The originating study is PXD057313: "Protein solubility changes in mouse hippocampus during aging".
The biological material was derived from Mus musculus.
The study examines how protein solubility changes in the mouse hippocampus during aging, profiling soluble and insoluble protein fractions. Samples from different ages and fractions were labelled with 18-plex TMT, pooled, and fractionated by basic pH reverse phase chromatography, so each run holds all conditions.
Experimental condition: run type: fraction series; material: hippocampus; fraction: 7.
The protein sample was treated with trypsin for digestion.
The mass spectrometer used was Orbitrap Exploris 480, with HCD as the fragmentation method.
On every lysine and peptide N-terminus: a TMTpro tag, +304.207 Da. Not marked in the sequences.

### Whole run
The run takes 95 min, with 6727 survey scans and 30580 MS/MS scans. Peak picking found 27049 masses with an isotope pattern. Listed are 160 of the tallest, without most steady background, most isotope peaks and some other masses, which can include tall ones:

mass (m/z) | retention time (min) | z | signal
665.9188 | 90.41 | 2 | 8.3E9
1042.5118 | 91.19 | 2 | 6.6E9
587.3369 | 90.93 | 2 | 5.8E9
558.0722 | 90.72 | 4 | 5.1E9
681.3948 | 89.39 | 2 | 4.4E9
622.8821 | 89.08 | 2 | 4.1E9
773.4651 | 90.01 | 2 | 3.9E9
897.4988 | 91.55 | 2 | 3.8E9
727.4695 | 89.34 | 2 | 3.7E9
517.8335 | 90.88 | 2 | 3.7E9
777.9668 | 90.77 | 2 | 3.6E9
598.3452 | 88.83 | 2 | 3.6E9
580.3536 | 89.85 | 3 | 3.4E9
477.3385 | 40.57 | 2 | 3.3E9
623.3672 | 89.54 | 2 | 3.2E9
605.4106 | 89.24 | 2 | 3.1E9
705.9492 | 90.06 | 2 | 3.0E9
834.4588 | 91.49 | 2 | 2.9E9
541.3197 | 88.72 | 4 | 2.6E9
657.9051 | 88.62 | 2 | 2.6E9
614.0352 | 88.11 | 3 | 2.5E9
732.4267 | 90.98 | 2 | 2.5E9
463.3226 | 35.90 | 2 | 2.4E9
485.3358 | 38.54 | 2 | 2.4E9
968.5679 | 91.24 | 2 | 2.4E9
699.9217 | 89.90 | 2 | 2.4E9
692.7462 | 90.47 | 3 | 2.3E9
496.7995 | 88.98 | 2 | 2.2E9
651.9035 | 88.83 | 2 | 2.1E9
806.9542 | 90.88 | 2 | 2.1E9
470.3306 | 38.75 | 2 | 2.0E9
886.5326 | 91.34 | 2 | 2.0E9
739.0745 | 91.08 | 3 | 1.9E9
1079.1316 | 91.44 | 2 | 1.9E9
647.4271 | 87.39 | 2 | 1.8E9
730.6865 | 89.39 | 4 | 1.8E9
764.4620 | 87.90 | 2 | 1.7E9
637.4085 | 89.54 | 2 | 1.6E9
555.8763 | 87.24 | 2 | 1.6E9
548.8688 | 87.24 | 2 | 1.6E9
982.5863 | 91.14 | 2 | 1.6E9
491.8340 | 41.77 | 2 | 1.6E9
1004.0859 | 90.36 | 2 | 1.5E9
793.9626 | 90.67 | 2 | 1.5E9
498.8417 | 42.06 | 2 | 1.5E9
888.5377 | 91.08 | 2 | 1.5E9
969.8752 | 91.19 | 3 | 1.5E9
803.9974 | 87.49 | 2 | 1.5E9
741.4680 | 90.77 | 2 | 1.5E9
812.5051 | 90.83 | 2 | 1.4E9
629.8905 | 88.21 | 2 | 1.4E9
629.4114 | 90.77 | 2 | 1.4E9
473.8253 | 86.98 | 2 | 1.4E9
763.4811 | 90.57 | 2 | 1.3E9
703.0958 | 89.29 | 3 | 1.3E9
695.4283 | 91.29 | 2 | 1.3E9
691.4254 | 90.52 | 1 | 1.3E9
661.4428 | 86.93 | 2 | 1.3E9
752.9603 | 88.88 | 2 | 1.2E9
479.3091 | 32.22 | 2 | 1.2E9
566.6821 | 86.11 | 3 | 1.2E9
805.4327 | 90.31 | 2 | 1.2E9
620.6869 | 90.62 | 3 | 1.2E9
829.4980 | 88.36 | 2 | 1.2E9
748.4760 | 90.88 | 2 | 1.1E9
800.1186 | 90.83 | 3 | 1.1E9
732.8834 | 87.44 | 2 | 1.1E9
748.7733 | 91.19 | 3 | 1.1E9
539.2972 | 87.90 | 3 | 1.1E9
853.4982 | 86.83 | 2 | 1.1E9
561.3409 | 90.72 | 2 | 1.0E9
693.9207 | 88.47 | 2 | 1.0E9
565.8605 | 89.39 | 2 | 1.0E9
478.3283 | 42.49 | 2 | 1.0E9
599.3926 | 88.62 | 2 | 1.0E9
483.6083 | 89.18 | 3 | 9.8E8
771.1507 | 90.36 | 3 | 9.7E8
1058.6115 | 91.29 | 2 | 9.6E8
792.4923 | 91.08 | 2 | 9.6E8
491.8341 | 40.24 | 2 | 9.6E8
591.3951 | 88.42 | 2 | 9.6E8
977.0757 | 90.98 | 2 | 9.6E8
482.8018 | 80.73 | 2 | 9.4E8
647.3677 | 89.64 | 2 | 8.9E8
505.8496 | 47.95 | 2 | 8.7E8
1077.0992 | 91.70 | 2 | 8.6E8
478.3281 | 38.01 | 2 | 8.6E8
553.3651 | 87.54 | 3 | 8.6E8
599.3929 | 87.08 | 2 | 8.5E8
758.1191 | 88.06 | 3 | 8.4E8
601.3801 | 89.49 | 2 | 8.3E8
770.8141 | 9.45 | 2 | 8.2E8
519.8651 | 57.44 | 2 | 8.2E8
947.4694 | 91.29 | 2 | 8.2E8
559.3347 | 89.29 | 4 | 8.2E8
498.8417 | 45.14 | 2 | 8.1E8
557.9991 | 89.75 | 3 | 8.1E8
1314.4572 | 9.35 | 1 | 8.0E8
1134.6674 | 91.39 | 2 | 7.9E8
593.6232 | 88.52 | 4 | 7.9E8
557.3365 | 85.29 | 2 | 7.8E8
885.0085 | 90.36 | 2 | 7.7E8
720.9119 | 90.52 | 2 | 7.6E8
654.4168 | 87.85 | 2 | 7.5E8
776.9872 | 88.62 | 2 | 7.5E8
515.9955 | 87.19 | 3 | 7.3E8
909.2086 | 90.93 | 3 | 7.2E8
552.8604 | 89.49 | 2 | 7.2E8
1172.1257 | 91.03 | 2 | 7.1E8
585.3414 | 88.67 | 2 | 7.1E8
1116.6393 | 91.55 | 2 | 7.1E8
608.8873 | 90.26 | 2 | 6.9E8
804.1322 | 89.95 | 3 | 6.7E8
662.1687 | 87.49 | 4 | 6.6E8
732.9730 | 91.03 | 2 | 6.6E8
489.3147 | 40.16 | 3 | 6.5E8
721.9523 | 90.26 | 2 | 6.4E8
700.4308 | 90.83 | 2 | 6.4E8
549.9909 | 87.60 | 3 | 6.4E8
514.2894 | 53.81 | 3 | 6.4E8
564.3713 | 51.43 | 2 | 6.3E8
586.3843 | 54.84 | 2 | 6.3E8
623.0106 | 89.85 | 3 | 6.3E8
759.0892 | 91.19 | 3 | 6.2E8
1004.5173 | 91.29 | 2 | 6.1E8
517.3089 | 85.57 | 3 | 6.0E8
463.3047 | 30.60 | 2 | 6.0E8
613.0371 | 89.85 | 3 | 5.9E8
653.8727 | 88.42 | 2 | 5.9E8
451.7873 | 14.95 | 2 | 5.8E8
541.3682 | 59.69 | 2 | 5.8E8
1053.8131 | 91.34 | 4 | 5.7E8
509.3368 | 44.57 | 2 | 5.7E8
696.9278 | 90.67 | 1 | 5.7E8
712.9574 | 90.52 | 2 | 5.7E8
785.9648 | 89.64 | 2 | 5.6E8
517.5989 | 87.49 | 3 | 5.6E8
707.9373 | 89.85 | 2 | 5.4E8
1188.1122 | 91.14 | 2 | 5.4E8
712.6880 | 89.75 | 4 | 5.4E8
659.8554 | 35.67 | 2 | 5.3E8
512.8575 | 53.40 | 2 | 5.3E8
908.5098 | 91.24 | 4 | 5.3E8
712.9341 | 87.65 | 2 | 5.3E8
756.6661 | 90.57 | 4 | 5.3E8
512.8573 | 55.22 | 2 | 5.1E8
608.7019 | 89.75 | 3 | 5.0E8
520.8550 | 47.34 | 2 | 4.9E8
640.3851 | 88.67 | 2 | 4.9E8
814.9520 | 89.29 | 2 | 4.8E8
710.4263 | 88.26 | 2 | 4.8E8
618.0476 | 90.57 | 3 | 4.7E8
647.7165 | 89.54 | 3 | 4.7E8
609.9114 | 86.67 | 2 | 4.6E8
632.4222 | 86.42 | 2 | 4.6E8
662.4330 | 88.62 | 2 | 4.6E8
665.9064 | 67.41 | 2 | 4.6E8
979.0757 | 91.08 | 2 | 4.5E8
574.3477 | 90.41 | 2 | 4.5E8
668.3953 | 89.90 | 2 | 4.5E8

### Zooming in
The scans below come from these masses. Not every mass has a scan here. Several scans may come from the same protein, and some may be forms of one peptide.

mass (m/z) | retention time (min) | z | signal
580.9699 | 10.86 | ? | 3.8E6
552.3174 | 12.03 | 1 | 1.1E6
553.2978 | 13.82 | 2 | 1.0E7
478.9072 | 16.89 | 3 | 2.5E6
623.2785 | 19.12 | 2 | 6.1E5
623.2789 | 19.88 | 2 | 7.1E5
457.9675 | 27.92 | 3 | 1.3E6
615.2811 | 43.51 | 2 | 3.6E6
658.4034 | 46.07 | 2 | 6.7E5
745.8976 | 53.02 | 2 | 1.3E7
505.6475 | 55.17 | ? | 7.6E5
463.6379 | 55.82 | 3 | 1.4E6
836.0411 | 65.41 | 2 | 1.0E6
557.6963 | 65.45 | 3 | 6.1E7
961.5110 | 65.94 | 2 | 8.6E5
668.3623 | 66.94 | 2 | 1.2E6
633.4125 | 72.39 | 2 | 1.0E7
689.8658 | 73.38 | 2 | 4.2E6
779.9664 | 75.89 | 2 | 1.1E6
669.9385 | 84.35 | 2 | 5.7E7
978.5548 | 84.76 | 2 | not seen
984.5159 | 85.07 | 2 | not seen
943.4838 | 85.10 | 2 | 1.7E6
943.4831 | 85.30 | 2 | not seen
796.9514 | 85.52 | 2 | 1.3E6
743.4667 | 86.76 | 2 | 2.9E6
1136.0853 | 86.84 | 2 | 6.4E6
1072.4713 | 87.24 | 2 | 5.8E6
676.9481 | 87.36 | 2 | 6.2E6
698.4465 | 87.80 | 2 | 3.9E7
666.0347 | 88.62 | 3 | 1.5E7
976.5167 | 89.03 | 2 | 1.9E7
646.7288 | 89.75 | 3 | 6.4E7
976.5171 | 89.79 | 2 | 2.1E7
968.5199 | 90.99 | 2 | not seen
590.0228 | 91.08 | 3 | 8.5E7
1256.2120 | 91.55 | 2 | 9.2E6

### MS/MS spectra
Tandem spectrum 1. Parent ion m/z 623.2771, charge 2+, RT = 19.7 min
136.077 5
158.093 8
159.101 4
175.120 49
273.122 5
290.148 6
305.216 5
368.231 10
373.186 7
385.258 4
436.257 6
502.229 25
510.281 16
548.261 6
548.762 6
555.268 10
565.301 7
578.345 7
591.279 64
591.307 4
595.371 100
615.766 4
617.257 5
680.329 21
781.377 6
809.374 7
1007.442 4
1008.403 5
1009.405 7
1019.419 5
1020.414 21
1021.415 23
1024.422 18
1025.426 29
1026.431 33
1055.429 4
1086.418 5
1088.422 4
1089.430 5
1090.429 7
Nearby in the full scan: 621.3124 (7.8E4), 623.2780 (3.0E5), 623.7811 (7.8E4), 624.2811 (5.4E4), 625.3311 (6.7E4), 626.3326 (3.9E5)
Shortlist:
1) MEDEM[Oxidation]DR [99%]
From: Vacuolar protein sorting-associated protein 51 homolog (Vps51, Q3UVL4)
Explained peaks: 158.09 (y1-NH3); 175.12 (y1); 273.12 (y2-NH3); 290.15 (y2); 305.22 (intact tag); 373.19 (y3-CH4SO); 436.26 (b1); 502.23 (y4-CH4SO); 565.30 (b2); 591.28 (parent-CH4SO++); 617.26 (y5-CH4SO); 680.33 (b3); 781.38 (a4); 809.37 (b4); 1007.44 (b6-CH4SO)

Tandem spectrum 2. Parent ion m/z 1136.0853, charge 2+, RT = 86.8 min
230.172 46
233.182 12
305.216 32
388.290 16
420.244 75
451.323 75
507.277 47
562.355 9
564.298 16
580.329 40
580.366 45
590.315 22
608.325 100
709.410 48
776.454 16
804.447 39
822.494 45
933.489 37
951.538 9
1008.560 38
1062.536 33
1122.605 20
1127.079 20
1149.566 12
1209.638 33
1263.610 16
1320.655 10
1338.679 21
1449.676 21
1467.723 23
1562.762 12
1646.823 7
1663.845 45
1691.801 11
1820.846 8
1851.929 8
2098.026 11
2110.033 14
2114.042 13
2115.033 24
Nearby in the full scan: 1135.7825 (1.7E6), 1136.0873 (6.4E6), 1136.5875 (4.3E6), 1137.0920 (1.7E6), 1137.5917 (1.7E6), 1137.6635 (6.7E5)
Shortlist:
1) DSTPVEESNGELEEK [99%]
From: tRNA (adenine(58)-N(1))-methyltransferase non-catalytic subunit TRM6 (Trmt6, Q8CE96)
Explained peaks: 305.22 (intact tag); 420.24 (b1); 451.32 (y1); 507.28 (b2); 562.36 (y2-H2O); 580.33 (a3); 580.37 (y2); 590.32 (b3-H2O); 608.33 (b3); 709.41 (y3); 776.45 (a5); 804.45 (b5); 822.49 (y4); 933.49 (b6); 951.54 (y5); 1008.56 (y6); 1062.54 (b7); 1122.61 (y7); 1127.08 (parent-H2O++); 1149.57 (b8); 1209.64 (y8); 1263.61 (b9); 1338.68 (y9); 1449.68 (b11); 1467.72 (y10); 1562.76 (b12); 1646.82 (y12-NH3); 1663.85 (y12); 1691.80 (b13); 1820.85 (b14); 1851.93 (y14)

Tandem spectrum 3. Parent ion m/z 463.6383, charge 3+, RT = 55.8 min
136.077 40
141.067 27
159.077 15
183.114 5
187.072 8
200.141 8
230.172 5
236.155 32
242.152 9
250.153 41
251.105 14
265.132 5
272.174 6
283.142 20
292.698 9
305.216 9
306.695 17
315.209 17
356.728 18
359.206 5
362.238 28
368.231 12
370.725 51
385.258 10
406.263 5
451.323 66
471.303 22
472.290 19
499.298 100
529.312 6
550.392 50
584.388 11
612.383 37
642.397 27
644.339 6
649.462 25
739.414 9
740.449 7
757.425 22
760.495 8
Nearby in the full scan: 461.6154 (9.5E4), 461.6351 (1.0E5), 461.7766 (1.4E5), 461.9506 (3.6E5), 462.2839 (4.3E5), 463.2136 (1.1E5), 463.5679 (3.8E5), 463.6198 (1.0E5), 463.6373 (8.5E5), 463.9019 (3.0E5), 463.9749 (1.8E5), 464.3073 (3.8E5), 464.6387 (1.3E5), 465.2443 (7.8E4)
Shortlist:
1) GHLQVVK [99%]
From: E3 ubiquitin-protein ligase MIB1 (Mib1, Q80SY4)
Explained peaks: 242.15 (internal LQ); 250.15 (b2++); 305.22 (intact tag); 306.70 (b3++); 362.24 (b1); 370.73 (b4++); 451.32 (y1); 471.30 (a2); 499.30 (b2); 550.39 (y2); 584.39 (a3); 612.38 (b3); 649.46 (y3); 740.45 (b4); 760.50 (y4-NH3)

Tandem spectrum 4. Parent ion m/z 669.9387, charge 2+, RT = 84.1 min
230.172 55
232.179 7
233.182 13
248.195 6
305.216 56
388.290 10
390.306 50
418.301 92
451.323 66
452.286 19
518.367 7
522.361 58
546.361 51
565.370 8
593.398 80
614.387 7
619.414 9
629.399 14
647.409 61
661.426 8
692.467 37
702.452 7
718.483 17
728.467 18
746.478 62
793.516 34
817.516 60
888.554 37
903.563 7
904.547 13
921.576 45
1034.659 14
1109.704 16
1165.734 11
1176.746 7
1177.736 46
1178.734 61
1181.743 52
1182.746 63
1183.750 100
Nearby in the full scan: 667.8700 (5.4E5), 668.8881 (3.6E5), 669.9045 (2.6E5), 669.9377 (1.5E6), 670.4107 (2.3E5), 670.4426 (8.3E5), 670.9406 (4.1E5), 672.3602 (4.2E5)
Shortlist:
1) IQTVAAK [99%]
From: Cullin-3 (Cul3, Q9JLV5)
Explained peaks: 305.22 (intact tag); 390.31 (a1); 418.30 (b1); 451.32 (y1); 452.29 (y6-H2O++); 518.37 (a2); 522.36 (y2); 546.36 (b2); 593.40 (y3); 619.41 (a3); 629.40 (b3-H2O); 647.41 (b3); 661.43 (parent-NH3++); 692.47 (y4); 718.48 (a4); 728.47 (b4-H2O); 746.48 (b4); 793.52 (y5); 817.52 (b5); 888.55 (b6); 903.56 (y6-H2O); 904.55 (y6-NH3); 921.58 (y6)

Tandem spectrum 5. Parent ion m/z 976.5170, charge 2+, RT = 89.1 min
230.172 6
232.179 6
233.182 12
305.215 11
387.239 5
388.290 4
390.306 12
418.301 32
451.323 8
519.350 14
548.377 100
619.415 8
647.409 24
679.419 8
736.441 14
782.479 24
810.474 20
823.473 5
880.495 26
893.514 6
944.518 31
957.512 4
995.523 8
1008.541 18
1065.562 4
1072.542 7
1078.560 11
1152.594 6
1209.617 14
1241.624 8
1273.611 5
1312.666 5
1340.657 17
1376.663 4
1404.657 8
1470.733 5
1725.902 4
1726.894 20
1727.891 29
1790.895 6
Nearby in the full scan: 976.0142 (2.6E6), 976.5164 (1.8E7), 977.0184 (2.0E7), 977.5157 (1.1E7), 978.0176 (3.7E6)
Shortlist:
1) LTQYM[Oxidation]DGSGMPK [99%]
From: Calcium/calmodulin-dependent protein kinase type II subunit delta (Camk2d, Q6PHZ2)
Explained peaks: 305.22 (intact tag); 390.31 (a1); 418.30 (b1); 451.32 (y1); 519.35 (b2); 548.38 (y2); 619.42 (a3); 647.41 (b3); 679.42 (y3); 736.44 (y4); 782.48 (a4); 810.47 (b4); 823.47 (y5); 880.50 (y6); 893.51 (b5-CH4SO); 944.52 (parent-CH4SO++); 957.51 (b5); 995.52 (y7); 1008.54 (b6-CH4SO); 1065.56 (b7-CH4SO); 1072.54 (b6); 1078.56 (y8-CH4SO); 1152.59 (b8-CH4SO); 1209.62 (b9-CH4SO); 1241.62 (y9-CH4SO); 1273.61 (b9); 1340.66 (b10-CH4SO); 1376.66 (a10); 1404.66 (b10); 1470.73 (y11-CH4SO)

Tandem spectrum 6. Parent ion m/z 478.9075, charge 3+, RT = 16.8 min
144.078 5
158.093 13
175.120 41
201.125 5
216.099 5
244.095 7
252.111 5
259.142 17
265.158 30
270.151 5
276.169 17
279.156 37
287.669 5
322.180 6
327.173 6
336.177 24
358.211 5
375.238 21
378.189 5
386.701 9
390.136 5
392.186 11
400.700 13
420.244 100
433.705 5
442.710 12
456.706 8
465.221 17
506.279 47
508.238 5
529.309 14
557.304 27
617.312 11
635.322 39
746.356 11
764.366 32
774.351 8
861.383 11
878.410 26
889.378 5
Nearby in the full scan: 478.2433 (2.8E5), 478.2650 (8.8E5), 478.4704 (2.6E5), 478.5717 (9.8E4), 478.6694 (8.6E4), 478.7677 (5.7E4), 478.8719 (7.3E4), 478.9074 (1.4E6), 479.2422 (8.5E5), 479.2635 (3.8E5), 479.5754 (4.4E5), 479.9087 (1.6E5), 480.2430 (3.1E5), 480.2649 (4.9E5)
Shortlist:
1) DHNEEMVTR [99%]
From: Secretogranin-1 (Chgb, P16014)
Explained peaks: 158.09 (y1-NH3); 175.12 (y1); 201.13 (internal VT); 216.10 (internal NE-CO); 244.10 (internal NE); 252.11 (internal HN); 259.14 (y2-NH3); 270.15 (b2-H2O++); 276.17 (y2); 279.16 (b2++); 327.17 (b3-H2O++); 336.18 (b3++); 358.21 (y3-NH3); 375.24 (y3); 390.14 (internal EEM); 392.19 (b4-NH3++); 400.70 (b4++); 420.24 (b1); 456.71 (b5-NH3++); 465.22 (b5++); 506.28 (y4); 508.24 (y8++); 529.31 (a2); 557.30 (b2); 617.31 (y5-H2O); 635.32 (y5); 746.36 (y6-H2O); 764.37 (y6); 861.38 (y7-NH3); 878.41 (y7)

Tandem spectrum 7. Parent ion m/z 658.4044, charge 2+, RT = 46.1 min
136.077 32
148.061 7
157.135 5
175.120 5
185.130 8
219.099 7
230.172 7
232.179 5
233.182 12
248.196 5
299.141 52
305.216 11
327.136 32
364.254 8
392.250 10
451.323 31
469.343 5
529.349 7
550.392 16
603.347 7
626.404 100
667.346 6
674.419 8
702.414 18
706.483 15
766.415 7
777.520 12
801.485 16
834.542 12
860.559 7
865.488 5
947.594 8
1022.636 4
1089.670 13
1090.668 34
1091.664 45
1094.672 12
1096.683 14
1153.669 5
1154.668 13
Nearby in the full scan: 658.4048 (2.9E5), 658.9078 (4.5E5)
Shortlist:
1) SM[Oxidation]AGVVK [99%]
From: Charged multivesicular body protein 1B1 (Chmp1b1, Q99LU0) (or a close relative)
Explained peaks: 305.22 (intact tag); 364.25 (a1); 392.25 (b1); 451.32 (y1); 550.39 (y2); 603.35 (b4-CH4SO); 626.40 (parent-CH4SO++); 667.35 (b4); 702.41 (b5-CH4SO); 706.48 (y4); 766.42 (b5); 777.52 (y5); 801.49 (b6-CH4SO); 860.56 (y6-CH4SO); 865.49 (b6)

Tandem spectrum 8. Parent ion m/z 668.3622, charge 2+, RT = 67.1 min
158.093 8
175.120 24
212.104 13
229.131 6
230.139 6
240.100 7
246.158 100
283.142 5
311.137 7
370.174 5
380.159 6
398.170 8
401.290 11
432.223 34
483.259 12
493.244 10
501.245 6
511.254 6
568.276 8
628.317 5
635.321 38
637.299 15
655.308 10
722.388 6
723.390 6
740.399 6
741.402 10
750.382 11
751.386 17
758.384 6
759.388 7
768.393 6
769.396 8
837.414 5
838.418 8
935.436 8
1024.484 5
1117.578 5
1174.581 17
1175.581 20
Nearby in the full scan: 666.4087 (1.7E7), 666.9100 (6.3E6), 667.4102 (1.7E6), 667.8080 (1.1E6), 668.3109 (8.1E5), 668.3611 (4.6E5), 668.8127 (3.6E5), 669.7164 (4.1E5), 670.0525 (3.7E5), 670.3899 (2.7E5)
Shortlist:
1) EEQEDLLR [90%]
From: Cingulin-like protein 1 (Cgnl1, Q6AW69)
Explained peaks: 158.09 (y1-NH3); 175.12 (y1); 401.29 (y3); 935.44 (b5)

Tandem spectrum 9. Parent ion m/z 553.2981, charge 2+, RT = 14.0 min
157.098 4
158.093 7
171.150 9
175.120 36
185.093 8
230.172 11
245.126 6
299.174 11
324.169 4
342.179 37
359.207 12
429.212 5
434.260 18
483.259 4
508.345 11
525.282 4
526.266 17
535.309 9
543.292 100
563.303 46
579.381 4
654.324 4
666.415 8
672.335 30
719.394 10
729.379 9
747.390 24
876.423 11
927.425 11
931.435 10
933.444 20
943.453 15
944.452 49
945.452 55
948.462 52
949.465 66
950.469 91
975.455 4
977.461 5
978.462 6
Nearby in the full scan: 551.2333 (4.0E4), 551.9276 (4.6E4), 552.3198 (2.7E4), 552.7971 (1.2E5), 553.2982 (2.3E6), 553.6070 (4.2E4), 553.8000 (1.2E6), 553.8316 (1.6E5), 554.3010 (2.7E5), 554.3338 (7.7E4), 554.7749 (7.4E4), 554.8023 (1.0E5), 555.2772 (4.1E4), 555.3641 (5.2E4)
Shortlist:
1) EEPSPSR [95%]
From: Adenylyl cyclase-associated protein 2 (Cap2, Q9CYT6)
Explained peaks: 157.10 (internal PS-CO); 158.09 (y1-NH3); 175.12 (y1); 185.09 (internal PS); 245.13 (y2-NH3); 342.18 (y3-NH3); 359.21 (y3); 429.21 (y4-NH3); 434.26 (b1); 525.28 (y5-H2O); 526.27 (y5-NH3); 535.31 (a2); 543.29 (y5); 563.30 (b2); 654.32 (y6-H2O); 672.34 (y6); 719.39 (a4); 729.38 (b4-H2O); 747.39 (b4)

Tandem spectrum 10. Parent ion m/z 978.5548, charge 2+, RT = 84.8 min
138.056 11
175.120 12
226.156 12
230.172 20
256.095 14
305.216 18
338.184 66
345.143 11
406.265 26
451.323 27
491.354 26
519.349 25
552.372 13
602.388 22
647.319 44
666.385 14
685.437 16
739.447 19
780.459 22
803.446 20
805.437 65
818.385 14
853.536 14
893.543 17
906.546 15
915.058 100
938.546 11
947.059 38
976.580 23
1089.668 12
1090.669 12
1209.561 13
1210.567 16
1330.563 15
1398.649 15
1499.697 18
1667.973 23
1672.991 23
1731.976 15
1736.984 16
Shortlist:
1) TIM[Oxidation]HLM[Oxidation]INNTK [99%]
From: Dynamin-1 (Dnm1, P39053) (or a close relative)
Explained peaks: 305.22 (intact tag); 406.27 (b1); 451.32 (y1); 491.35 (a2); 519.35 (b2); 552.37 (y2); 602.39 (b3-CH4SO); 666.39 (b3); 739.45 (b4-CH4SO); 780.46 (y4); 803.45 (b4); 893.54 (y5); 976.58 (y6-CH4SO); 1089.67 (y7-CH4SO); 1090.67 (y7-CH4SO isotope)

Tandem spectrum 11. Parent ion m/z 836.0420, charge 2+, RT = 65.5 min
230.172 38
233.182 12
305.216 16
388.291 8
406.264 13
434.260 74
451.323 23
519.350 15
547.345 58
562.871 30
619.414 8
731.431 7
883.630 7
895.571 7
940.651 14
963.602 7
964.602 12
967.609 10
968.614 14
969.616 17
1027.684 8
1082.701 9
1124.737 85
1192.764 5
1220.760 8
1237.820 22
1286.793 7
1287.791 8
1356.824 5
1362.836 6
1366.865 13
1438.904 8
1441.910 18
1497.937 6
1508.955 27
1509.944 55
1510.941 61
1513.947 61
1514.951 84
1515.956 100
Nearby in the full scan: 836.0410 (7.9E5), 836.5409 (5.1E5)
Shortlist:
1) ELPSGKK [99%]
From: Peroxiredoxin-6 (Prdx6, O08709)
Explained peaks: 305.22 (intact tag); 406.26 (a1); 434.26 (b1); 451.32 (y1); 519.35 (a2); 547.35 (b2); 562.87 (y5++); 619.41 (y6++); 731.43 (b4); 883.63 (y2); 940.65 (y3); 1027.68 (y4); 1124.74 (y5); 1192.76 (a6); 1220.76 (b6); 1237.82 (y6)

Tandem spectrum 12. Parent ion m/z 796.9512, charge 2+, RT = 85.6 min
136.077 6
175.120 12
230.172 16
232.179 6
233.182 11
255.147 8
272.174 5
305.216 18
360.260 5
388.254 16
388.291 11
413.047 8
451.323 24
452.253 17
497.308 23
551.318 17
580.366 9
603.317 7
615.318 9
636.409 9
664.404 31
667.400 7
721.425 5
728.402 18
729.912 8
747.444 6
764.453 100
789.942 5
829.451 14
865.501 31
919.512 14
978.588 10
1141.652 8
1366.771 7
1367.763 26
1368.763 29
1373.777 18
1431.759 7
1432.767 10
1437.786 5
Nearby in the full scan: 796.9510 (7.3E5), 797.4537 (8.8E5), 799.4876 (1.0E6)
Shortlist:
1) M[Oxidation]YLTPSEK [99%]
From: Cytoplasmic FMR1-interacting protein 2 (Cyfip2, Q5SQX6) (or a close relative)
Explained peaks: 136.08 (imm Y); 305.22 (intact tag); 451.32 (y1); 452.25 (b1); 551.32 (b2-CH4SO); 580.37 (y2); 615.32 (b2); 664.40 (b3-CH4SO); 667.40 (y3); 728.40 (b3); 764.45 (y4); 829.45 (b4); 865.50 (y5); 978.59 (y6); 1141.65 (y7)

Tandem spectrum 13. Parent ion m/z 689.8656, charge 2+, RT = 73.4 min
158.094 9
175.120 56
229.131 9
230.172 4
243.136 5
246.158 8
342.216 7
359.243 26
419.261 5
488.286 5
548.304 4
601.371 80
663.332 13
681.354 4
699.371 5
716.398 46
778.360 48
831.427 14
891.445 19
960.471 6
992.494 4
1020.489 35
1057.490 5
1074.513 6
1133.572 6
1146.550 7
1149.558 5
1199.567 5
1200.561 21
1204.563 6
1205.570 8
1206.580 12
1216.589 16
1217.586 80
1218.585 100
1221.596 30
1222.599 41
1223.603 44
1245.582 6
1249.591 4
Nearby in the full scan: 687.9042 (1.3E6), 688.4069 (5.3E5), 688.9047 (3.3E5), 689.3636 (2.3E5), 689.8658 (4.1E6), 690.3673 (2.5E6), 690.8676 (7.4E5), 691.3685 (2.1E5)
Shortlist:
1) NEDDLELAR [99%]
From: Disheveled-associated activator of morphogenesis 2 (Daam2, Q80U19)
Explained peaks: 158.09 (y1-NH3); 175.12 (y1); 229.13 (y2-NH3); 243.14 (internal LE); 246.16 (y2); 342.22 (y3-NH3); 359.24 (y3); 419.26 (b1); 488.29 (y4); 548.30 (b2); 601.37 (y5); 663.33 (b3); 681.35 (parent-NH3++); 699.37 (y6-NH3); 716.40 (y6); 778.36 (b4); 831.43 (y7); 891.45 (b5); 960.47 (y8); 992.49 (a6); 1020.49 (b6); 1133.57 (b7)

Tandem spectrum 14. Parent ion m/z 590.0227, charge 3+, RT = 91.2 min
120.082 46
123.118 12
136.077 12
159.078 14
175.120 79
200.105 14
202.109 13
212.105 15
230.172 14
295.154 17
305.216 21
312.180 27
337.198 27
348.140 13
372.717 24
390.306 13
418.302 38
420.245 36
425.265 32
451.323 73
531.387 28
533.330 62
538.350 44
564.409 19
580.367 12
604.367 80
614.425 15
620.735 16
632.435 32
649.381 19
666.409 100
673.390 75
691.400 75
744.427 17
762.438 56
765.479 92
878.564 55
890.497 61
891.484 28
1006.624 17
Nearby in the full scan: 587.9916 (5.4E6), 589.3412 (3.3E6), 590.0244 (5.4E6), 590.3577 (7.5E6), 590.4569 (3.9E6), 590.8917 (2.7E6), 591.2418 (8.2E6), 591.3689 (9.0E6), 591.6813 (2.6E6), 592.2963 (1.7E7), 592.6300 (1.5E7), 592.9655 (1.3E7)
Shortlist:
1) DLASAQLVQILHR [99%]
From: Rap1 GTPase-GDP dissociation stimulator 1 (Rap1gds1, E9Q912)
Explained peaks: 159.08 (internal AS); 175.12 (y1); 200.11 (internal AQ); 295.15 (y2-NH3); 305.22 (intact tag); 312.18 (y2); 420.25 (b1); 425.27 (y3); 533.33 (b2); 538.35 (y4); 604.37 (b3); 649.38 (y5-NH3); 666.41 (y5); 673.39 (b4-H2O); 691.40 (b4); 744.43 (b5-H2O); 762.44 (b5); 765.48 (y6); 878.56 (y7); 890.50 (b6); 1006.62 (y8)

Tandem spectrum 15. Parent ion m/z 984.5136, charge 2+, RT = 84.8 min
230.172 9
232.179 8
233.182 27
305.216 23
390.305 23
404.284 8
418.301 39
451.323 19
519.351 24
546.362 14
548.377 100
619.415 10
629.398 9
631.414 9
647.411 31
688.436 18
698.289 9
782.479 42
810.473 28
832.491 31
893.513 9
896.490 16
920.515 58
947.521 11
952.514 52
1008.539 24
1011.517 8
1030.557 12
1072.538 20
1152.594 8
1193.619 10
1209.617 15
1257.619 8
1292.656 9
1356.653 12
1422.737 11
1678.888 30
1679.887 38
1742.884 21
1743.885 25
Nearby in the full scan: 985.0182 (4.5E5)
Relative to scan 5, the neutral mass is about 15.99 Da heavier. The peaks in common include scan 5's b1, b2, b3, b4, b6, y1 and y2. Moved by the same mass: scan 5's y6 to 896.49, y7 to 1011.52.
Shortlist:
1) LTQYM[Oxidation]DGSGM[Oxidation]PK [99%]
From: Calcium/calmodulin-dependent protein kinase type II subunit delta (Camk2d, Q6PHZ2)
Explained peaks: 305.22 (intact tag); 390.31 (a1); 418.30 (b1); 451.32 (y1); 519.35 (b2); 548.38 (y2); 619.42 (a3); 629.40 (b3-H2O); 631.41 (y3-CH4SO); 647.41 (b3); 688.44 (y4-CH4SO); 782.48 (a4); 810.47 (b4); 832.49 (y6-CH4SO); 893.51 (b5-CH4SO); 896.49 (y6); 947.52 (y7-CH4SO); 952.51 (parent-CH4SO++); 1008.54 (b6-CH4SO); 1011.52 (y7); 1072.54 (b6); 1152.59 (b8-CH4SO); 1209.62 (b9-CH4SO); 1257.62 (y9-CH4SO); 1356.65 (b10-CH4SO)

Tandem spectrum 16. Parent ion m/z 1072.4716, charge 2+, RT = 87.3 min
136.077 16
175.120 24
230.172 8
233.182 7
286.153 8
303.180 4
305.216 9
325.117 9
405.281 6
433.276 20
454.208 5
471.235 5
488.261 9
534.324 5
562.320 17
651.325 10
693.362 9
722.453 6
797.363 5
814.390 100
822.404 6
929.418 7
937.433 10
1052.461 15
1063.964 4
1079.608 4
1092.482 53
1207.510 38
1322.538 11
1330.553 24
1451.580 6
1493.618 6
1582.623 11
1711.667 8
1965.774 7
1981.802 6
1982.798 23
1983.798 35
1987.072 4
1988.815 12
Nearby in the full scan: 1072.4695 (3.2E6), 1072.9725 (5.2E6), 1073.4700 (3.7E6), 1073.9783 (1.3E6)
Shortlist:
1) QEMEDDYDYYGQQR [99%]
From: Zinc finger and BTB domain-containing protein 20 (Zbtb20, Q8K0L9)
Explained peaks: 136.08 (imm Y); 175.12 (y1); 286.15 (y2-NH3); 303.18 (y2); 305.22 (intact tag); 405.28 (a1); 433.28 (b1); 471.24 (y4-NH3); 488.26 (y4); 534.32 (a2); 562.32 (b2); 651.33 (y5); 693.36 (b3); 797.36 (y6-NH3); 814.39 (y6); 822.40 (b4); 929.42 (y7); 937.43 (b5); 1052.46 (b6); 1063.96 (parent-NH3++); 1092.48 (y8); 1207.51 (y9); 1322.54 (y10); 1330.55 (b8); 1451.58 (y11); 1493.62 (b9); 1582.62 (y12); 1711.67 (y13)

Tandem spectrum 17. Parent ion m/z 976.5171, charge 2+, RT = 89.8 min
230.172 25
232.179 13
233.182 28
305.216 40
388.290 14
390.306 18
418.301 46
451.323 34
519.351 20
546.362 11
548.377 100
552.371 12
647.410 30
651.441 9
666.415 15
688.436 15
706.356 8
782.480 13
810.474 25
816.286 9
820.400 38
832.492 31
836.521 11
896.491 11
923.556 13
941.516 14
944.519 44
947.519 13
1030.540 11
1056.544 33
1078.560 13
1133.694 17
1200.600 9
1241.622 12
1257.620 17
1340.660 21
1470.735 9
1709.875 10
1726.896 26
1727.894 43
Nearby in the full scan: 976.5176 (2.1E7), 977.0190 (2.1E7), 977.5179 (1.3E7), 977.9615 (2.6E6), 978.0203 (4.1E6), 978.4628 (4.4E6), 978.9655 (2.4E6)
Same precursor as scan 5. A modification may sit on another residue here, which would move the fragments between the two sites. Recurring here: that scan's b1, b2, b3, b4, y1 and y2.
Shortlist:
1) LTQYMDGSGM[Oxidation]PK [99%]
From: Calcium/calmodulin-dependent protein kinase type II subunit delta (Camk2d, Q6PHZ2)
Explained peaks: 305.22 (intact tag); 390.31 (a1); 418.30 (b1); 451.32 (y1); 519.35 (b2); 548.38 (y2); 647.41 (b3); 688.44 (y4-CH4SO); 782.48 (a4); 810.47 (b4); 832.49 (y6-CH4SO); 896.49 (y6); 941.52 (b5); 944.52 (parent-CH4SO++); 947.52 (y7-CH4SO); 1056.54 (b6); 1078.56 (y8-CH4SO); 1200.60 (b8); 1241.62 (y9-CH4SO); 1257.62 (b9); 1340.66 (b10-CH4SO); 1470.74 (y11-CH4SO)

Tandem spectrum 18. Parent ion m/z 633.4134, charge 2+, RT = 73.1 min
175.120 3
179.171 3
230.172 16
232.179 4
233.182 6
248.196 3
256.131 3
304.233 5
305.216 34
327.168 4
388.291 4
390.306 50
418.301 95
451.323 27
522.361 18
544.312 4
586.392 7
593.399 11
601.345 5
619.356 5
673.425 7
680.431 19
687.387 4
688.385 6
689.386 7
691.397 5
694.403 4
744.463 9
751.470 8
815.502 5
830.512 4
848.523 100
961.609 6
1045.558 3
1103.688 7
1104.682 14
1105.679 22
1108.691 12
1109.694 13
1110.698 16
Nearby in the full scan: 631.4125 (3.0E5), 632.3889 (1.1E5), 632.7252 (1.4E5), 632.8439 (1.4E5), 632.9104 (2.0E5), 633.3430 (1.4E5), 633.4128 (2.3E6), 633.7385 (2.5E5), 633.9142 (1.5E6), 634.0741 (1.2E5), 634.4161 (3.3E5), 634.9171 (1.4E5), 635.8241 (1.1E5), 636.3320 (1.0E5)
Shortlist:
1) LPASAAK [99%]
From: Ribosomal protein S6 kinase alpha-4 (Rps6ka4, Q9Z2B9)
Explained peaks: 256.13 (internal PAS); 305.22 (intact tag); 327.17 (internal PASA); 390.31 (a1); 418.30 (b1); 451.32 (y1); 522.36 (y2); 586.39 (b3); 593.40 (y3); 673.43 (b4); 680.43 (y4); 744.46 (b5); 751.47 (y5); 815.50 (b6); 830.51 (y6-H2O); 848.52 (y6)

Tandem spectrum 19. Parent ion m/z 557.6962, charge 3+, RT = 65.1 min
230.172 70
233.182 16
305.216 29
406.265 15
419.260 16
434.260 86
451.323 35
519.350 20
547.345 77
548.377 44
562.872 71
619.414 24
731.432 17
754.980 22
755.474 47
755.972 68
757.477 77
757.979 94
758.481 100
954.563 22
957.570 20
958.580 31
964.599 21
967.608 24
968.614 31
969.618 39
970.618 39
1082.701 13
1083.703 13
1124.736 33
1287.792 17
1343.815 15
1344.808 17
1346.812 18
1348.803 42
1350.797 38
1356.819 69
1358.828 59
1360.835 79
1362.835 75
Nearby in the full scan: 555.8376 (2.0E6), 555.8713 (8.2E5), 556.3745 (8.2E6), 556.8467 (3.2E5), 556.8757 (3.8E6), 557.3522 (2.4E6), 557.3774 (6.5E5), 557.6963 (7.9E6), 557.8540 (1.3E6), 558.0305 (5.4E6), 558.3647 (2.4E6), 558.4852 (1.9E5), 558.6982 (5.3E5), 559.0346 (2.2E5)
Same neutral mass as scan 11, in a different charge state and at about the same time. Shared peaks include that scan's b1, b2, b4, y1, y5, y5++ and y6++.
Shortlist:
1) ELPSGKK [98%]
From: Peroxiredoxin-6 (Prdx6, O08709)
Explained peaks: 305.22 (intact tag); 406.27 (a1); 434.26 (b1); 451.32 (y1); 519.35 (a2); 547.35 (b2); 562.87 (y5++); 619.41 (y6++); 731.43 (b4); 1124.74 (y5)

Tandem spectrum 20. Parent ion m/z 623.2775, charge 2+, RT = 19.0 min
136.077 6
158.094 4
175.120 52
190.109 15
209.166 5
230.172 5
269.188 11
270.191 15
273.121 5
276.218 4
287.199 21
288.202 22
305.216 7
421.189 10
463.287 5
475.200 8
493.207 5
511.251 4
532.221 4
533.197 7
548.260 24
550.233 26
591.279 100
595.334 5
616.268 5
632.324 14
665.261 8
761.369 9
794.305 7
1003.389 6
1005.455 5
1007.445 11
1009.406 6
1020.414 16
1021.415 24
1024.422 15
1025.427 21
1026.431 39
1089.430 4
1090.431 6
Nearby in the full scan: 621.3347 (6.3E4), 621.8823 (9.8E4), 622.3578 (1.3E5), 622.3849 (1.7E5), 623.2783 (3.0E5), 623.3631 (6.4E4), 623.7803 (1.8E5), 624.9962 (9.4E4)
Shortlist:
1) M[Oxidation]EDEMDR [99%]
From: Vacuolar protein sorting-associated protein 51 homolog (Vps51, Q3UVL4)
Explained peaks: 158.09 (y1-NH3); 175.12 (y1); 273.12 (y2-NH3); 305.22 (intact tag); 421.19 (y3); 532.22 (y4-H2O); 550.23 (y4); 591.28 (parent-CH4SO++); 632.32 (b3-CH4SO); 665.26 (y5); 761.37 (b4-CH4SO); 794.31 (y6); 1007.45 (b6-CH4SO)

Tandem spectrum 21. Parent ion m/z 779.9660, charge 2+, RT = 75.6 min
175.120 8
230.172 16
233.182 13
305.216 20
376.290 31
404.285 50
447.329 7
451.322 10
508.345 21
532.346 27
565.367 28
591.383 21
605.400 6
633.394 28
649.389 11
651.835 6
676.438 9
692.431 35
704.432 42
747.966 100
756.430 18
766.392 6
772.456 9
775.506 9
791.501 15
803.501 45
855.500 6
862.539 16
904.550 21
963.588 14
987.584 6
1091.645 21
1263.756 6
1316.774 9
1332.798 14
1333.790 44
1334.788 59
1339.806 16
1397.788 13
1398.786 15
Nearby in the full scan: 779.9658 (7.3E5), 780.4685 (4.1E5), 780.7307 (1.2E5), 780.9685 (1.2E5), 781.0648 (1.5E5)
Shortlist:
1) VQTAVTM[Oxidation]GK [99%]
From: Charged multivesicular body protein 1B1 (Chmp1b1, Q99LU0) (or a close relative)
Explained peaks: 305.22 (intact tag); 376.29 (a1); 404.29 (b1); 451.32 (y1); 508.35 (y2); 532.35 (b2); 591.38 (y3-CH4SO); 605.40 (a3); 633.39 (b3); 676.44 (a4); 692.43 (y4-CH4SO); 704.43 (b4); 747.97 (parent-CH4SO++); 756.43 (y4); 775.51 (a5); 791.50 (y5-CH4SO); 803.50 (b5); 855.50 (y5); 862.54 (y6-CH4SO); 904.55 (b6); 963.59 (y7-CH4SO); 987.58 (b7-CH4SO); 1091.65 (y8-CH4SO)

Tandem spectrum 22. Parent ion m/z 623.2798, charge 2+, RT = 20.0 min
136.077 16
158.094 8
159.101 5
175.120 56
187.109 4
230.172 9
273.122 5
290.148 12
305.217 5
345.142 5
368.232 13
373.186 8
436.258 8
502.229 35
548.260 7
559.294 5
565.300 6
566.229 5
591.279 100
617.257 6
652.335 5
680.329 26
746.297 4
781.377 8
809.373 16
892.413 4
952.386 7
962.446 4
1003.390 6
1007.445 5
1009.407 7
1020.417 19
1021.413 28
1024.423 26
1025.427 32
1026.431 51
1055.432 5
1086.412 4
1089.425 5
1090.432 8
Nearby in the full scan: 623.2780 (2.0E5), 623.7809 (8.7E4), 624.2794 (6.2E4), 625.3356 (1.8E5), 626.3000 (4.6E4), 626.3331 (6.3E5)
The same precursor as scan 1 and at about the same time. Shared peaks include scan 1's b1, b2, b3, b4, y1 and y2.
Shortlist:
1) MEDEM[Oxidation]DR [99%]
From: Vacuolar protein sorting-associated protein 51 homolog (Vps51, Q3UVL4)
Explained peaks: 158.09 (y1-NH3); 175.12 (y1); 273.12 (y2-NH3); 290.15 (y2); 305.22 (intact tag); 373.19 (y3-CH4SO); 436.26 (b1); 502.23 (y4-CH4SO); 565.30 (b2); 566.23 (y4); 591.28 (parent-CH4SO++); 617.26 (y5-CH4SO); 652.34 (a3); 680.33 (b3); 746.30 (y6-CH4SO); 781.38 (a4); 809.37 (b4); 892.41 (b5-CH4SO); 1007.45 (b6-CH4SO)

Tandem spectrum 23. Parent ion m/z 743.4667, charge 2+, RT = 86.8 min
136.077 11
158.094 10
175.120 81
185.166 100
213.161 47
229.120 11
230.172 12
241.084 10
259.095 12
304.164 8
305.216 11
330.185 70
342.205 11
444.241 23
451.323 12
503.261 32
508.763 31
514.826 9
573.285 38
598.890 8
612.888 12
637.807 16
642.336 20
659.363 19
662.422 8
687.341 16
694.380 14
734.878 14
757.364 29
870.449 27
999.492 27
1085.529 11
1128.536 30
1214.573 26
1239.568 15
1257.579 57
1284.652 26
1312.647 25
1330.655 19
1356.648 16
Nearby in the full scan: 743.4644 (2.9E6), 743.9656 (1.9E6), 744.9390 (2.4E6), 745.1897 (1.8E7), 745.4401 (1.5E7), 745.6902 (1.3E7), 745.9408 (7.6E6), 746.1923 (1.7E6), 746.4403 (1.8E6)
Shortlist:
1) TTLAAVSSK [60%]
From: Trans-Golgi network integral membrane protein 1 (Tgoln1, Q62313) (or a close relative), if the peptide is right
Explained peaks: 305.22 (intact tag); 451.32 (y1)

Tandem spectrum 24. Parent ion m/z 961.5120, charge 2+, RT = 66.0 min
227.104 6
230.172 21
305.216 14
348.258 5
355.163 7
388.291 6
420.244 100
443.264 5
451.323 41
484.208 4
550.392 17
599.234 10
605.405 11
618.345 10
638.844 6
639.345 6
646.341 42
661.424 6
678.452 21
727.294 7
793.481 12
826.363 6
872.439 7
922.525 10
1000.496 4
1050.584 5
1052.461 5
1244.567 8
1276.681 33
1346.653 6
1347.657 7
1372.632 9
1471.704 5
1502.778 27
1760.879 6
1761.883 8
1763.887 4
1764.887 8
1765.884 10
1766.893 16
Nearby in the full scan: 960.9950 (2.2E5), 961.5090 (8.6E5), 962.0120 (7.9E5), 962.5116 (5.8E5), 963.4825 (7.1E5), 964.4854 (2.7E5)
Shortlist:
1) DPEPEQEDQVK [99%]
From: Ubiquitin carboxyl-terminal hydrolase 19 (Usp19, Q3UJD6)
Explained peaks: 227.10 (internal PE); 305.22 (intact tag); 355.16 (internal PEQ); 420.24 (b1); 451.32 (y1); 484.21 (internal EPEQ); 550.39 (y2); 599.23 (internal PEQED); 618.35 (a3); 638.84 (y8++); 639.35 (y8++ isotope); 646.34 (b3); 661.42 (y3-NH3); 678.45 (y3); 727.29 (internal PEQEDQ); 793.48 (y4); 872.44 (b5); 922.53 (y5); 1000.50 (b6); 1050.58 (y6); 1244.57 (b8); 1276.68 (y8); 1372.63 (b9); 1471.70 (b10); 1502.78 (y10)

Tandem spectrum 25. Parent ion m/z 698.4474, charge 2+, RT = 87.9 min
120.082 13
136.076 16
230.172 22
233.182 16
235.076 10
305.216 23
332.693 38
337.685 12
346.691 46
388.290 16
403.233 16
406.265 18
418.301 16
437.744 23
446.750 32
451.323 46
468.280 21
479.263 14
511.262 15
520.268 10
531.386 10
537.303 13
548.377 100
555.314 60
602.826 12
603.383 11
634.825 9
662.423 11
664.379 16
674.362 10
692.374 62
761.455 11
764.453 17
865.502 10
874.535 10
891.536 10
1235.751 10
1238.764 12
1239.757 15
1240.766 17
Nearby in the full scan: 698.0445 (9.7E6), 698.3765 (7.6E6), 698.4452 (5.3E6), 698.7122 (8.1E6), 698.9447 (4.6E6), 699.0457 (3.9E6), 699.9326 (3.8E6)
Shortlist:
1) AGAVSALAK [90%]
From: Coatomer subunit gamma-1 (Copg1, Q9QZE5)
Explained peaks: 305.22 (intact tag); 451.32 (y1); 603.38 (b4); 761.46 (b6); 874.54 (b7)

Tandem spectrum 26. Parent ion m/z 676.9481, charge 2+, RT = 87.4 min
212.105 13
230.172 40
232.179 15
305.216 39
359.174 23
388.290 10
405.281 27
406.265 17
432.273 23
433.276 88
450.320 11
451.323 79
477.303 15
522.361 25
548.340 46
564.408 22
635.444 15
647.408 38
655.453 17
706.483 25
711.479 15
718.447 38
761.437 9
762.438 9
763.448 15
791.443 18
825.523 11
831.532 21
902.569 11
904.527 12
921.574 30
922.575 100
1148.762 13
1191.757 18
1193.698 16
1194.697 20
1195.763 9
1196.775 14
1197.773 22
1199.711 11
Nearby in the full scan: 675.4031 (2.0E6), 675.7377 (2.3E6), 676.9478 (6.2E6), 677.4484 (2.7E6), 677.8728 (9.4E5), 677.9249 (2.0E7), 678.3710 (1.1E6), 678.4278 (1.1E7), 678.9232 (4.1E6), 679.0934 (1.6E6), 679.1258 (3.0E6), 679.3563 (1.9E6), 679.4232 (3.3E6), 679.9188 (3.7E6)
Shortlist:
1) TAAVALAK [99%]
From: FHF complex subunit HOOK interacting protein 2A (Fhip2a, Q8CDM8)
Explained peaks: 305.22 (intact tag); 406.27 (b1); 451.32 (y1); 477.30 (b2); 522.36 (y2); 548.34 (b3); 635.44 (y3); 647.41 (b4); 706.48 (y4); 718.45 (b5); 831.53 (b6); 902.57 (b7)

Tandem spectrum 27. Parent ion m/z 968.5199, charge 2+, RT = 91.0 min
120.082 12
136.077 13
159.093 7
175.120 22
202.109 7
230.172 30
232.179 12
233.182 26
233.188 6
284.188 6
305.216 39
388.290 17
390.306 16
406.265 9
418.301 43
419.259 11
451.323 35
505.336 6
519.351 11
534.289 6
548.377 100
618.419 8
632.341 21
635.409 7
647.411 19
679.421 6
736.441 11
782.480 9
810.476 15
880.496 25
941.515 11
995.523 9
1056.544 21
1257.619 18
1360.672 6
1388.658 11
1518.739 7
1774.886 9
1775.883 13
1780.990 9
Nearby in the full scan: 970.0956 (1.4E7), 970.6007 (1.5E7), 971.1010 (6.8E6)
Relative to scan 5, the neutral mass is about 15.99 Da lighter. Shared peaks include scan 5's b3, b4, y1, y2, y3, y4, y6 and y7. Shifted by that mass: scan 5's b5 to 941.52, b6 to 1056.54, b9 to 1257.62, b10 to 1388.66.
Shortlist:
1) LTQYMDGSGMPK [99%]
From: Calcium/calmodulin-dependent protein kinase type II subunit delta (Camk2d, Q6PHZ2)
Explained peaks: 136.08 (imm Y); 305.22 (intact tag); 390.31 (a1); 418.30 (b1); 451.32 (y1); 519.35 (b2); 548.38 (y2); 647.41 (b3); 679.42 (y3); 736.44 (y4); 782.48 (a4); 810.48 (b4); 880.50 (y6); 941.52 (b5); 995.52 (y7); 1056.54 (b6); 1257.62 (b9); 1360.67 (a10); 1388.66 (b10); 1518.74 (y11)

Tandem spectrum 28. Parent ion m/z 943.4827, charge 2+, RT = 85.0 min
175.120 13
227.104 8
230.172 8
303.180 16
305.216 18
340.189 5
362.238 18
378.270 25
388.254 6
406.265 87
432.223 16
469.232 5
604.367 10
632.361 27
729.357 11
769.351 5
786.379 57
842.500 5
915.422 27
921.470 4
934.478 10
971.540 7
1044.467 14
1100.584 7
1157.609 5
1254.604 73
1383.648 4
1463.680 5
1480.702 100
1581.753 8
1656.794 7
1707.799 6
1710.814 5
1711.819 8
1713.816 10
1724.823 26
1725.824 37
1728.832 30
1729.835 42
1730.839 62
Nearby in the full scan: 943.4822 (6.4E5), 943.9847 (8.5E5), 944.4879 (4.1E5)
Shortlist:
1) TPEPLEEGPAEEAGR [99%]
From: F-actin-uncapping protein LRRC16A (Carmil1, Q6EDY6)
Explained peaks: 175.12 (y1); 227.10 (internal PE); 303.18 (y3); 305.22 (intact tag); 340.19 (internal EPL); 378.27 (a1); 406.27 (b1); 432.22 (y4); 469.23 (internal EPLE); 604.37 (a3); 632.36 (b3); 729.36 (y7); 769.35 (y8-NH3); 786.38 (y8); 842.50 (b5); 915.42 (y9); 934.48 (parent-H2O++); 971.54 (b6); 1044.47 (y10); 1100.58 (b7); 1157.61 (b8); 1254.60 (y12); 1383.65 (y13); 1463.68 (y14-NH3); 1480.70 (y14)

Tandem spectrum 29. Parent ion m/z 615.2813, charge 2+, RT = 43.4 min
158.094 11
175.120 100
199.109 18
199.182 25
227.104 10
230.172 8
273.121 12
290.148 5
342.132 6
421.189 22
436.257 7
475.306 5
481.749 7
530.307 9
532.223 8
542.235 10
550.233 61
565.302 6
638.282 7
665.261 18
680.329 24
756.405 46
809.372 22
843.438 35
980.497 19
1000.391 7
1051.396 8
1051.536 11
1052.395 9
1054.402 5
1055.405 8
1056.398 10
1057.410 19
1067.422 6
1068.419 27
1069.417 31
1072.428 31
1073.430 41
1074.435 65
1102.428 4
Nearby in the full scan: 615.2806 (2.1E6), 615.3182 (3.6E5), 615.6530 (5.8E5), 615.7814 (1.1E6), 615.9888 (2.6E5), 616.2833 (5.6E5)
Relative to scan 1, this peptide measures about 15.99 Da lighter. The peaks in common include that scan's b1, b2, b3, b4, y1 and y2.
Shortlist:
1) MEDEMDR [99%]
From: Vacuolar protein sorting-associated protein 51 homolog (Vps51, Q3UVL4)
Explained peaks: 158.09 (y1-NH3); 175.12 (y1); 273.12 (y2-NH3); 290.15 (y2); 421.19 (y3); 436.26 (b1); 532.22 (y4-H2O); 550.23 (y4); 565.30 (b2); 665.26 (y5); 680.33 (b3); 809.37 (b4)

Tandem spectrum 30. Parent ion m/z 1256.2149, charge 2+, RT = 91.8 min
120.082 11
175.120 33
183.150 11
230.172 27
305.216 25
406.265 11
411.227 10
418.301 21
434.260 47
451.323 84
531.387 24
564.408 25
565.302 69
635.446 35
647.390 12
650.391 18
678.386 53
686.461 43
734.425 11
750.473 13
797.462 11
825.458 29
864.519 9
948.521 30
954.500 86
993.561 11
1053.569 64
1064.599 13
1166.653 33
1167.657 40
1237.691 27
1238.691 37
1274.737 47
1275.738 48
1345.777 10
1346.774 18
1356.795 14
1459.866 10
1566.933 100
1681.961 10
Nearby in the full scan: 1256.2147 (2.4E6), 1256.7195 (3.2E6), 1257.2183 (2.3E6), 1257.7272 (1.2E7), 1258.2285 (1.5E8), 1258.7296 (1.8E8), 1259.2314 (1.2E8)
Shortlist:
1) EMIFEVLAPLAENDAIK [99%]
From: Rap1 GTPase-GDP dissociation stimulator 1 (Rap1gds1, E9Q912)
Explained peaks: 120.08 (imm F); 305.22 (intact tag); 406.27 (a1); 411.23 (internal PLAE); 434.26 (b1); 451.32 (y1); 564.41 (y2); 565.30 (b2); 635.45 (y3); 650.39 (a3); 678.39 (b3); 750.47 (y4); 797.46 (a4); 825.46 (b4); 864.52 (y5); 954.50 (b5); 993.56 (y6); 1053.57 (b6); 1064.60 (y7); 1166.65 (b7); 1167.66 (b7 isotope); 1237.69 (b8); 1238.69 (b8 isotope); 1274.74 (y9); 1275.74 (y9 isotope); 1345.78 (y10)

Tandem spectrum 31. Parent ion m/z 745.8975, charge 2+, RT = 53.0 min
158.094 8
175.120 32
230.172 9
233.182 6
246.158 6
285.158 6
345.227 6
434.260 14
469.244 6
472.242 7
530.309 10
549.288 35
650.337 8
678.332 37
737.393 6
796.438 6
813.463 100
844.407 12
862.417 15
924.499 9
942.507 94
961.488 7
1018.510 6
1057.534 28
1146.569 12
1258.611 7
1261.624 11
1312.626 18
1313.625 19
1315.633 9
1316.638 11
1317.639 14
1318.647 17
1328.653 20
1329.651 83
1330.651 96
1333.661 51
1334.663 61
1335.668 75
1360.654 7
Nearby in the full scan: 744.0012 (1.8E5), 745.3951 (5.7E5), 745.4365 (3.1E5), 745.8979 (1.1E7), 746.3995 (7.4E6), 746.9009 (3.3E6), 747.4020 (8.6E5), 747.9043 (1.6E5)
Shortlist:
1) EDEPSVGQVAR [99%]
From: (E3-independent) E2 ubiquitin-conjugating enzyme UBE2O (Ube2o, Q6ZPJ3)
Explained peaks: 158.09 (y1-NH3); 175.12 (y1); 246.16 (y2); 285.16 (internal VGQ); 345.23 (y3); 434.26 (b1); 469.24 (internal PSVGQ); 530.31 (y5); 549.29 (b2); 650.34 (a3); 678.33 (b3); 796.44 (y8-NH3); 813.46 (y8); 844.41 (b5-H2O); 862.42 (b5); 924.50 (y9-H2O); 942.51 (y9); 961.49 (b6); 1018.51 (b7); 1057.53 (y10); 1146.57 (b8)

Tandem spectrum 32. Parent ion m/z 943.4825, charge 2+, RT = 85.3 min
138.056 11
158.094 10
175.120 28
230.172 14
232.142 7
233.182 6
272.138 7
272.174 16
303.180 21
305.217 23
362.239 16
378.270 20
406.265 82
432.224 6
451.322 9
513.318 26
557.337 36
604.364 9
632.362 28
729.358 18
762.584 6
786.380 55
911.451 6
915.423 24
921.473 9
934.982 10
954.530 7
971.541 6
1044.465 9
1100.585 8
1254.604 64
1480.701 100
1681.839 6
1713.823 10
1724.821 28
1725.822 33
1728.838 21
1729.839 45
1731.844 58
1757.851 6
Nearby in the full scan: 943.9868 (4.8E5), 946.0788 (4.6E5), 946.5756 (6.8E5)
Same precursor as scan 28 and at about the same time. Shared peaks include scan 28's y3, y4, y7, y8, y9, y10, y12 and y14.
Shortlist:
1) TPEPLEEGPAEEAGR [99%]
From: F-actin-uncapping protein LRRC16A (Carmil1, Q6EDY6)
Explained peaks: 158.09 (y1-NH3); 175.12 (y1); 232.14 (y2); 303.18 (y3); 305.22 (intact tag); 378.27 (a1); 406.27 (b1); 432.22 (y4); 604.36 (a3); 632.36 (b3); 729.36 (y7); 786.38 (y8); 915.42 (y9); 971.54 (b6); 1044.47 (y10); 1100.59 (b7); 1254.60 (y12); 1480.70 (y14)

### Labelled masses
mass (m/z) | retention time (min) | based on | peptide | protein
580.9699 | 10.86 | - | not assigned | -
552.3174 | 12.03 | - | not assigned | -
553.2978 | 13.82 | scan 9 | EEPSPSR | Cap2
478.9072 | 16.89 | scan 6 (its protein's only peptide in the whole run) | DHNEEMVTR | Chgb (rests on one peptide)
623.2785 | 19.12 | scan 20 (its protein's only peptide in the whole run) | M[Oxidation]EDEMDR | Vps51 (rests on one peptide)
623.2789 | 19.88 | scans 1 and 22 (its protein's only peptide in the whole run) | MEDEM[Oxidation]DR | Vps51 (rests on one peptide)
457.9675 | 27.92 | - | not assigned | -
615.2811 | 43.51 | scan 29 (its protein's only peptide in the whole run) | MEDEMDR | Vps51 (rests on one peptide)
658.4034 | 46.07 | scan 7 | SM[Oxidation]AGVVK | Chmp1b1 (or a close relative)
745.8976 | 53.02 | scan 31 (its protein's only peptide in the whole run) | EDEPSVGQVAR | Ube2o (rests on one peptide)
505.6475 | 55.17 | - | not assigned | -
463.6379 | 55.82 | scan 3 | GHLQVVK | Mib1
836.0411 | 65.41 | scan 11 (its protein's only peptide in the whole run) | ELPSGKK | Prdx6 (rests on one peptide)
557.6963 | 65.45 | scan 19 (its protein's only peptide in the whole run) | ELPSGKK | Prdx6 (rests on one peptide)
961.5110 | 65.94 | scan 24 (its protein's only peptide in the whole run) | DPEPEQEDQVK | Usp19 (rests on one peptide)
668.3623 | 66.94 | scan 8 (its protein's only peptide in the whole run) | EEQEDLLR | Cgnl1 (rests on one peptide)
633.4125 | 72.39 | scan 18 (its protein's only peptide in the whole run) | LPASAAK | Rps6ka4 (rests on one peptide)
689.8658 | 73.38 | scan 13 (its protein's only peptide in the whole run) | NEDDLELAR | Daam2 (rests on one peptide)
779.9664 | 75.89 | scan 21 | VQTAVTM[Oxidation]GK | Chmp1b1 (or a close relative)
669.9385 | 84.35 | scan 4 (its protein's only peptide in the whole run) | IQTVAAK | Cul3 (rests on one peptide)
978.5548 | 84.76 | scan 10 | TIM[Oxidation]HLM[Oxidation]INNTK | Dnm1 (or a close relative)
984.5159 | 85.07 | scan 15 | LTQYM[Oxidation]DGSGM[Oxidation]PK | Camk2d
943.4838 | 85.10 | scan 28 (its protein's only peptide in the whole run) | TPEPLEEGPAEEAGR | Carmil1 (rests on one peptide)
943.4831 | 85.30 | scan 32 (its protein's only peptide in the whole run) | TPEPLEEGPAEEAGR | Carmil1 (rests on one peptide)
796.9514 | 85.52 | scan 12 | M[Oxidation]YLTPSEK | Cyfip2 (or a close relative)
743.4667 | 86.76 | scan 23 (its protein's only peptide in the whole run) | TTLAAVSSK (uncertain) | Tgoln1 (or a close relative), if the peptide is right (rests on one peptide)
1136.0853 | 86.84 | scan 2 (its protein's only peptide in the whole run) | DSTPVEESNGELEEK | Trmt6 (rests on one peptide)
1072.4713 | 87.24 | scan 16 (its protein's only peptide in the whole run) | QEMEDDYDYYGQQR | Zbtb20 (rests on one peptide)
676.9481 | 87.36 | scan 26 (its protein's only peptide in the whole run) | TAAVALAK | Fhip2a (rests on one peptide)
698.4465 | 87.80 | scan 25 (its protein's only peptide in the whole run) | AGAVSALAK | Copg1 (rests on one peptide)
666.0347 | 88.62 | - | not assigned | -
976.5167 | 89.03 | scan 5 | LTQYM[Oxidation]DGSGMPK | Camk2d
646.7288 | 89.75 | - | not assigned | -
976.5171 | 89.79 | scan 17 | LTQYMDGSGM[Oxidation]PK | Camk2d
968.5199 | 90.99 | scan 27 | LTQYMDGSGMPK | Camk2d
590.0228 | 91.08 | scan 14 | DLASAQLVQILHR | Rap1gds1
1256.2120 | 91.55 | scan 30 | EMIFEVLAPLAENDAIK | Rap1gds1

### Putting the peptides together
- Scans 7 and 21: 2 peptides of Charged multivesicular body protein 1B1 (Chmp1b1, Q99LU0). These scans cover residues 79-87 and 91-97 of its 199 residues. Each could also come from a close relative.
- Scans 14 and 30: 2 peptides of Rap1 GTPase-GDP dissociation stimulator 1 (Rap1gds1, E9Q912). These scans cover residues 242-258 and 528-540 of its 607 residues.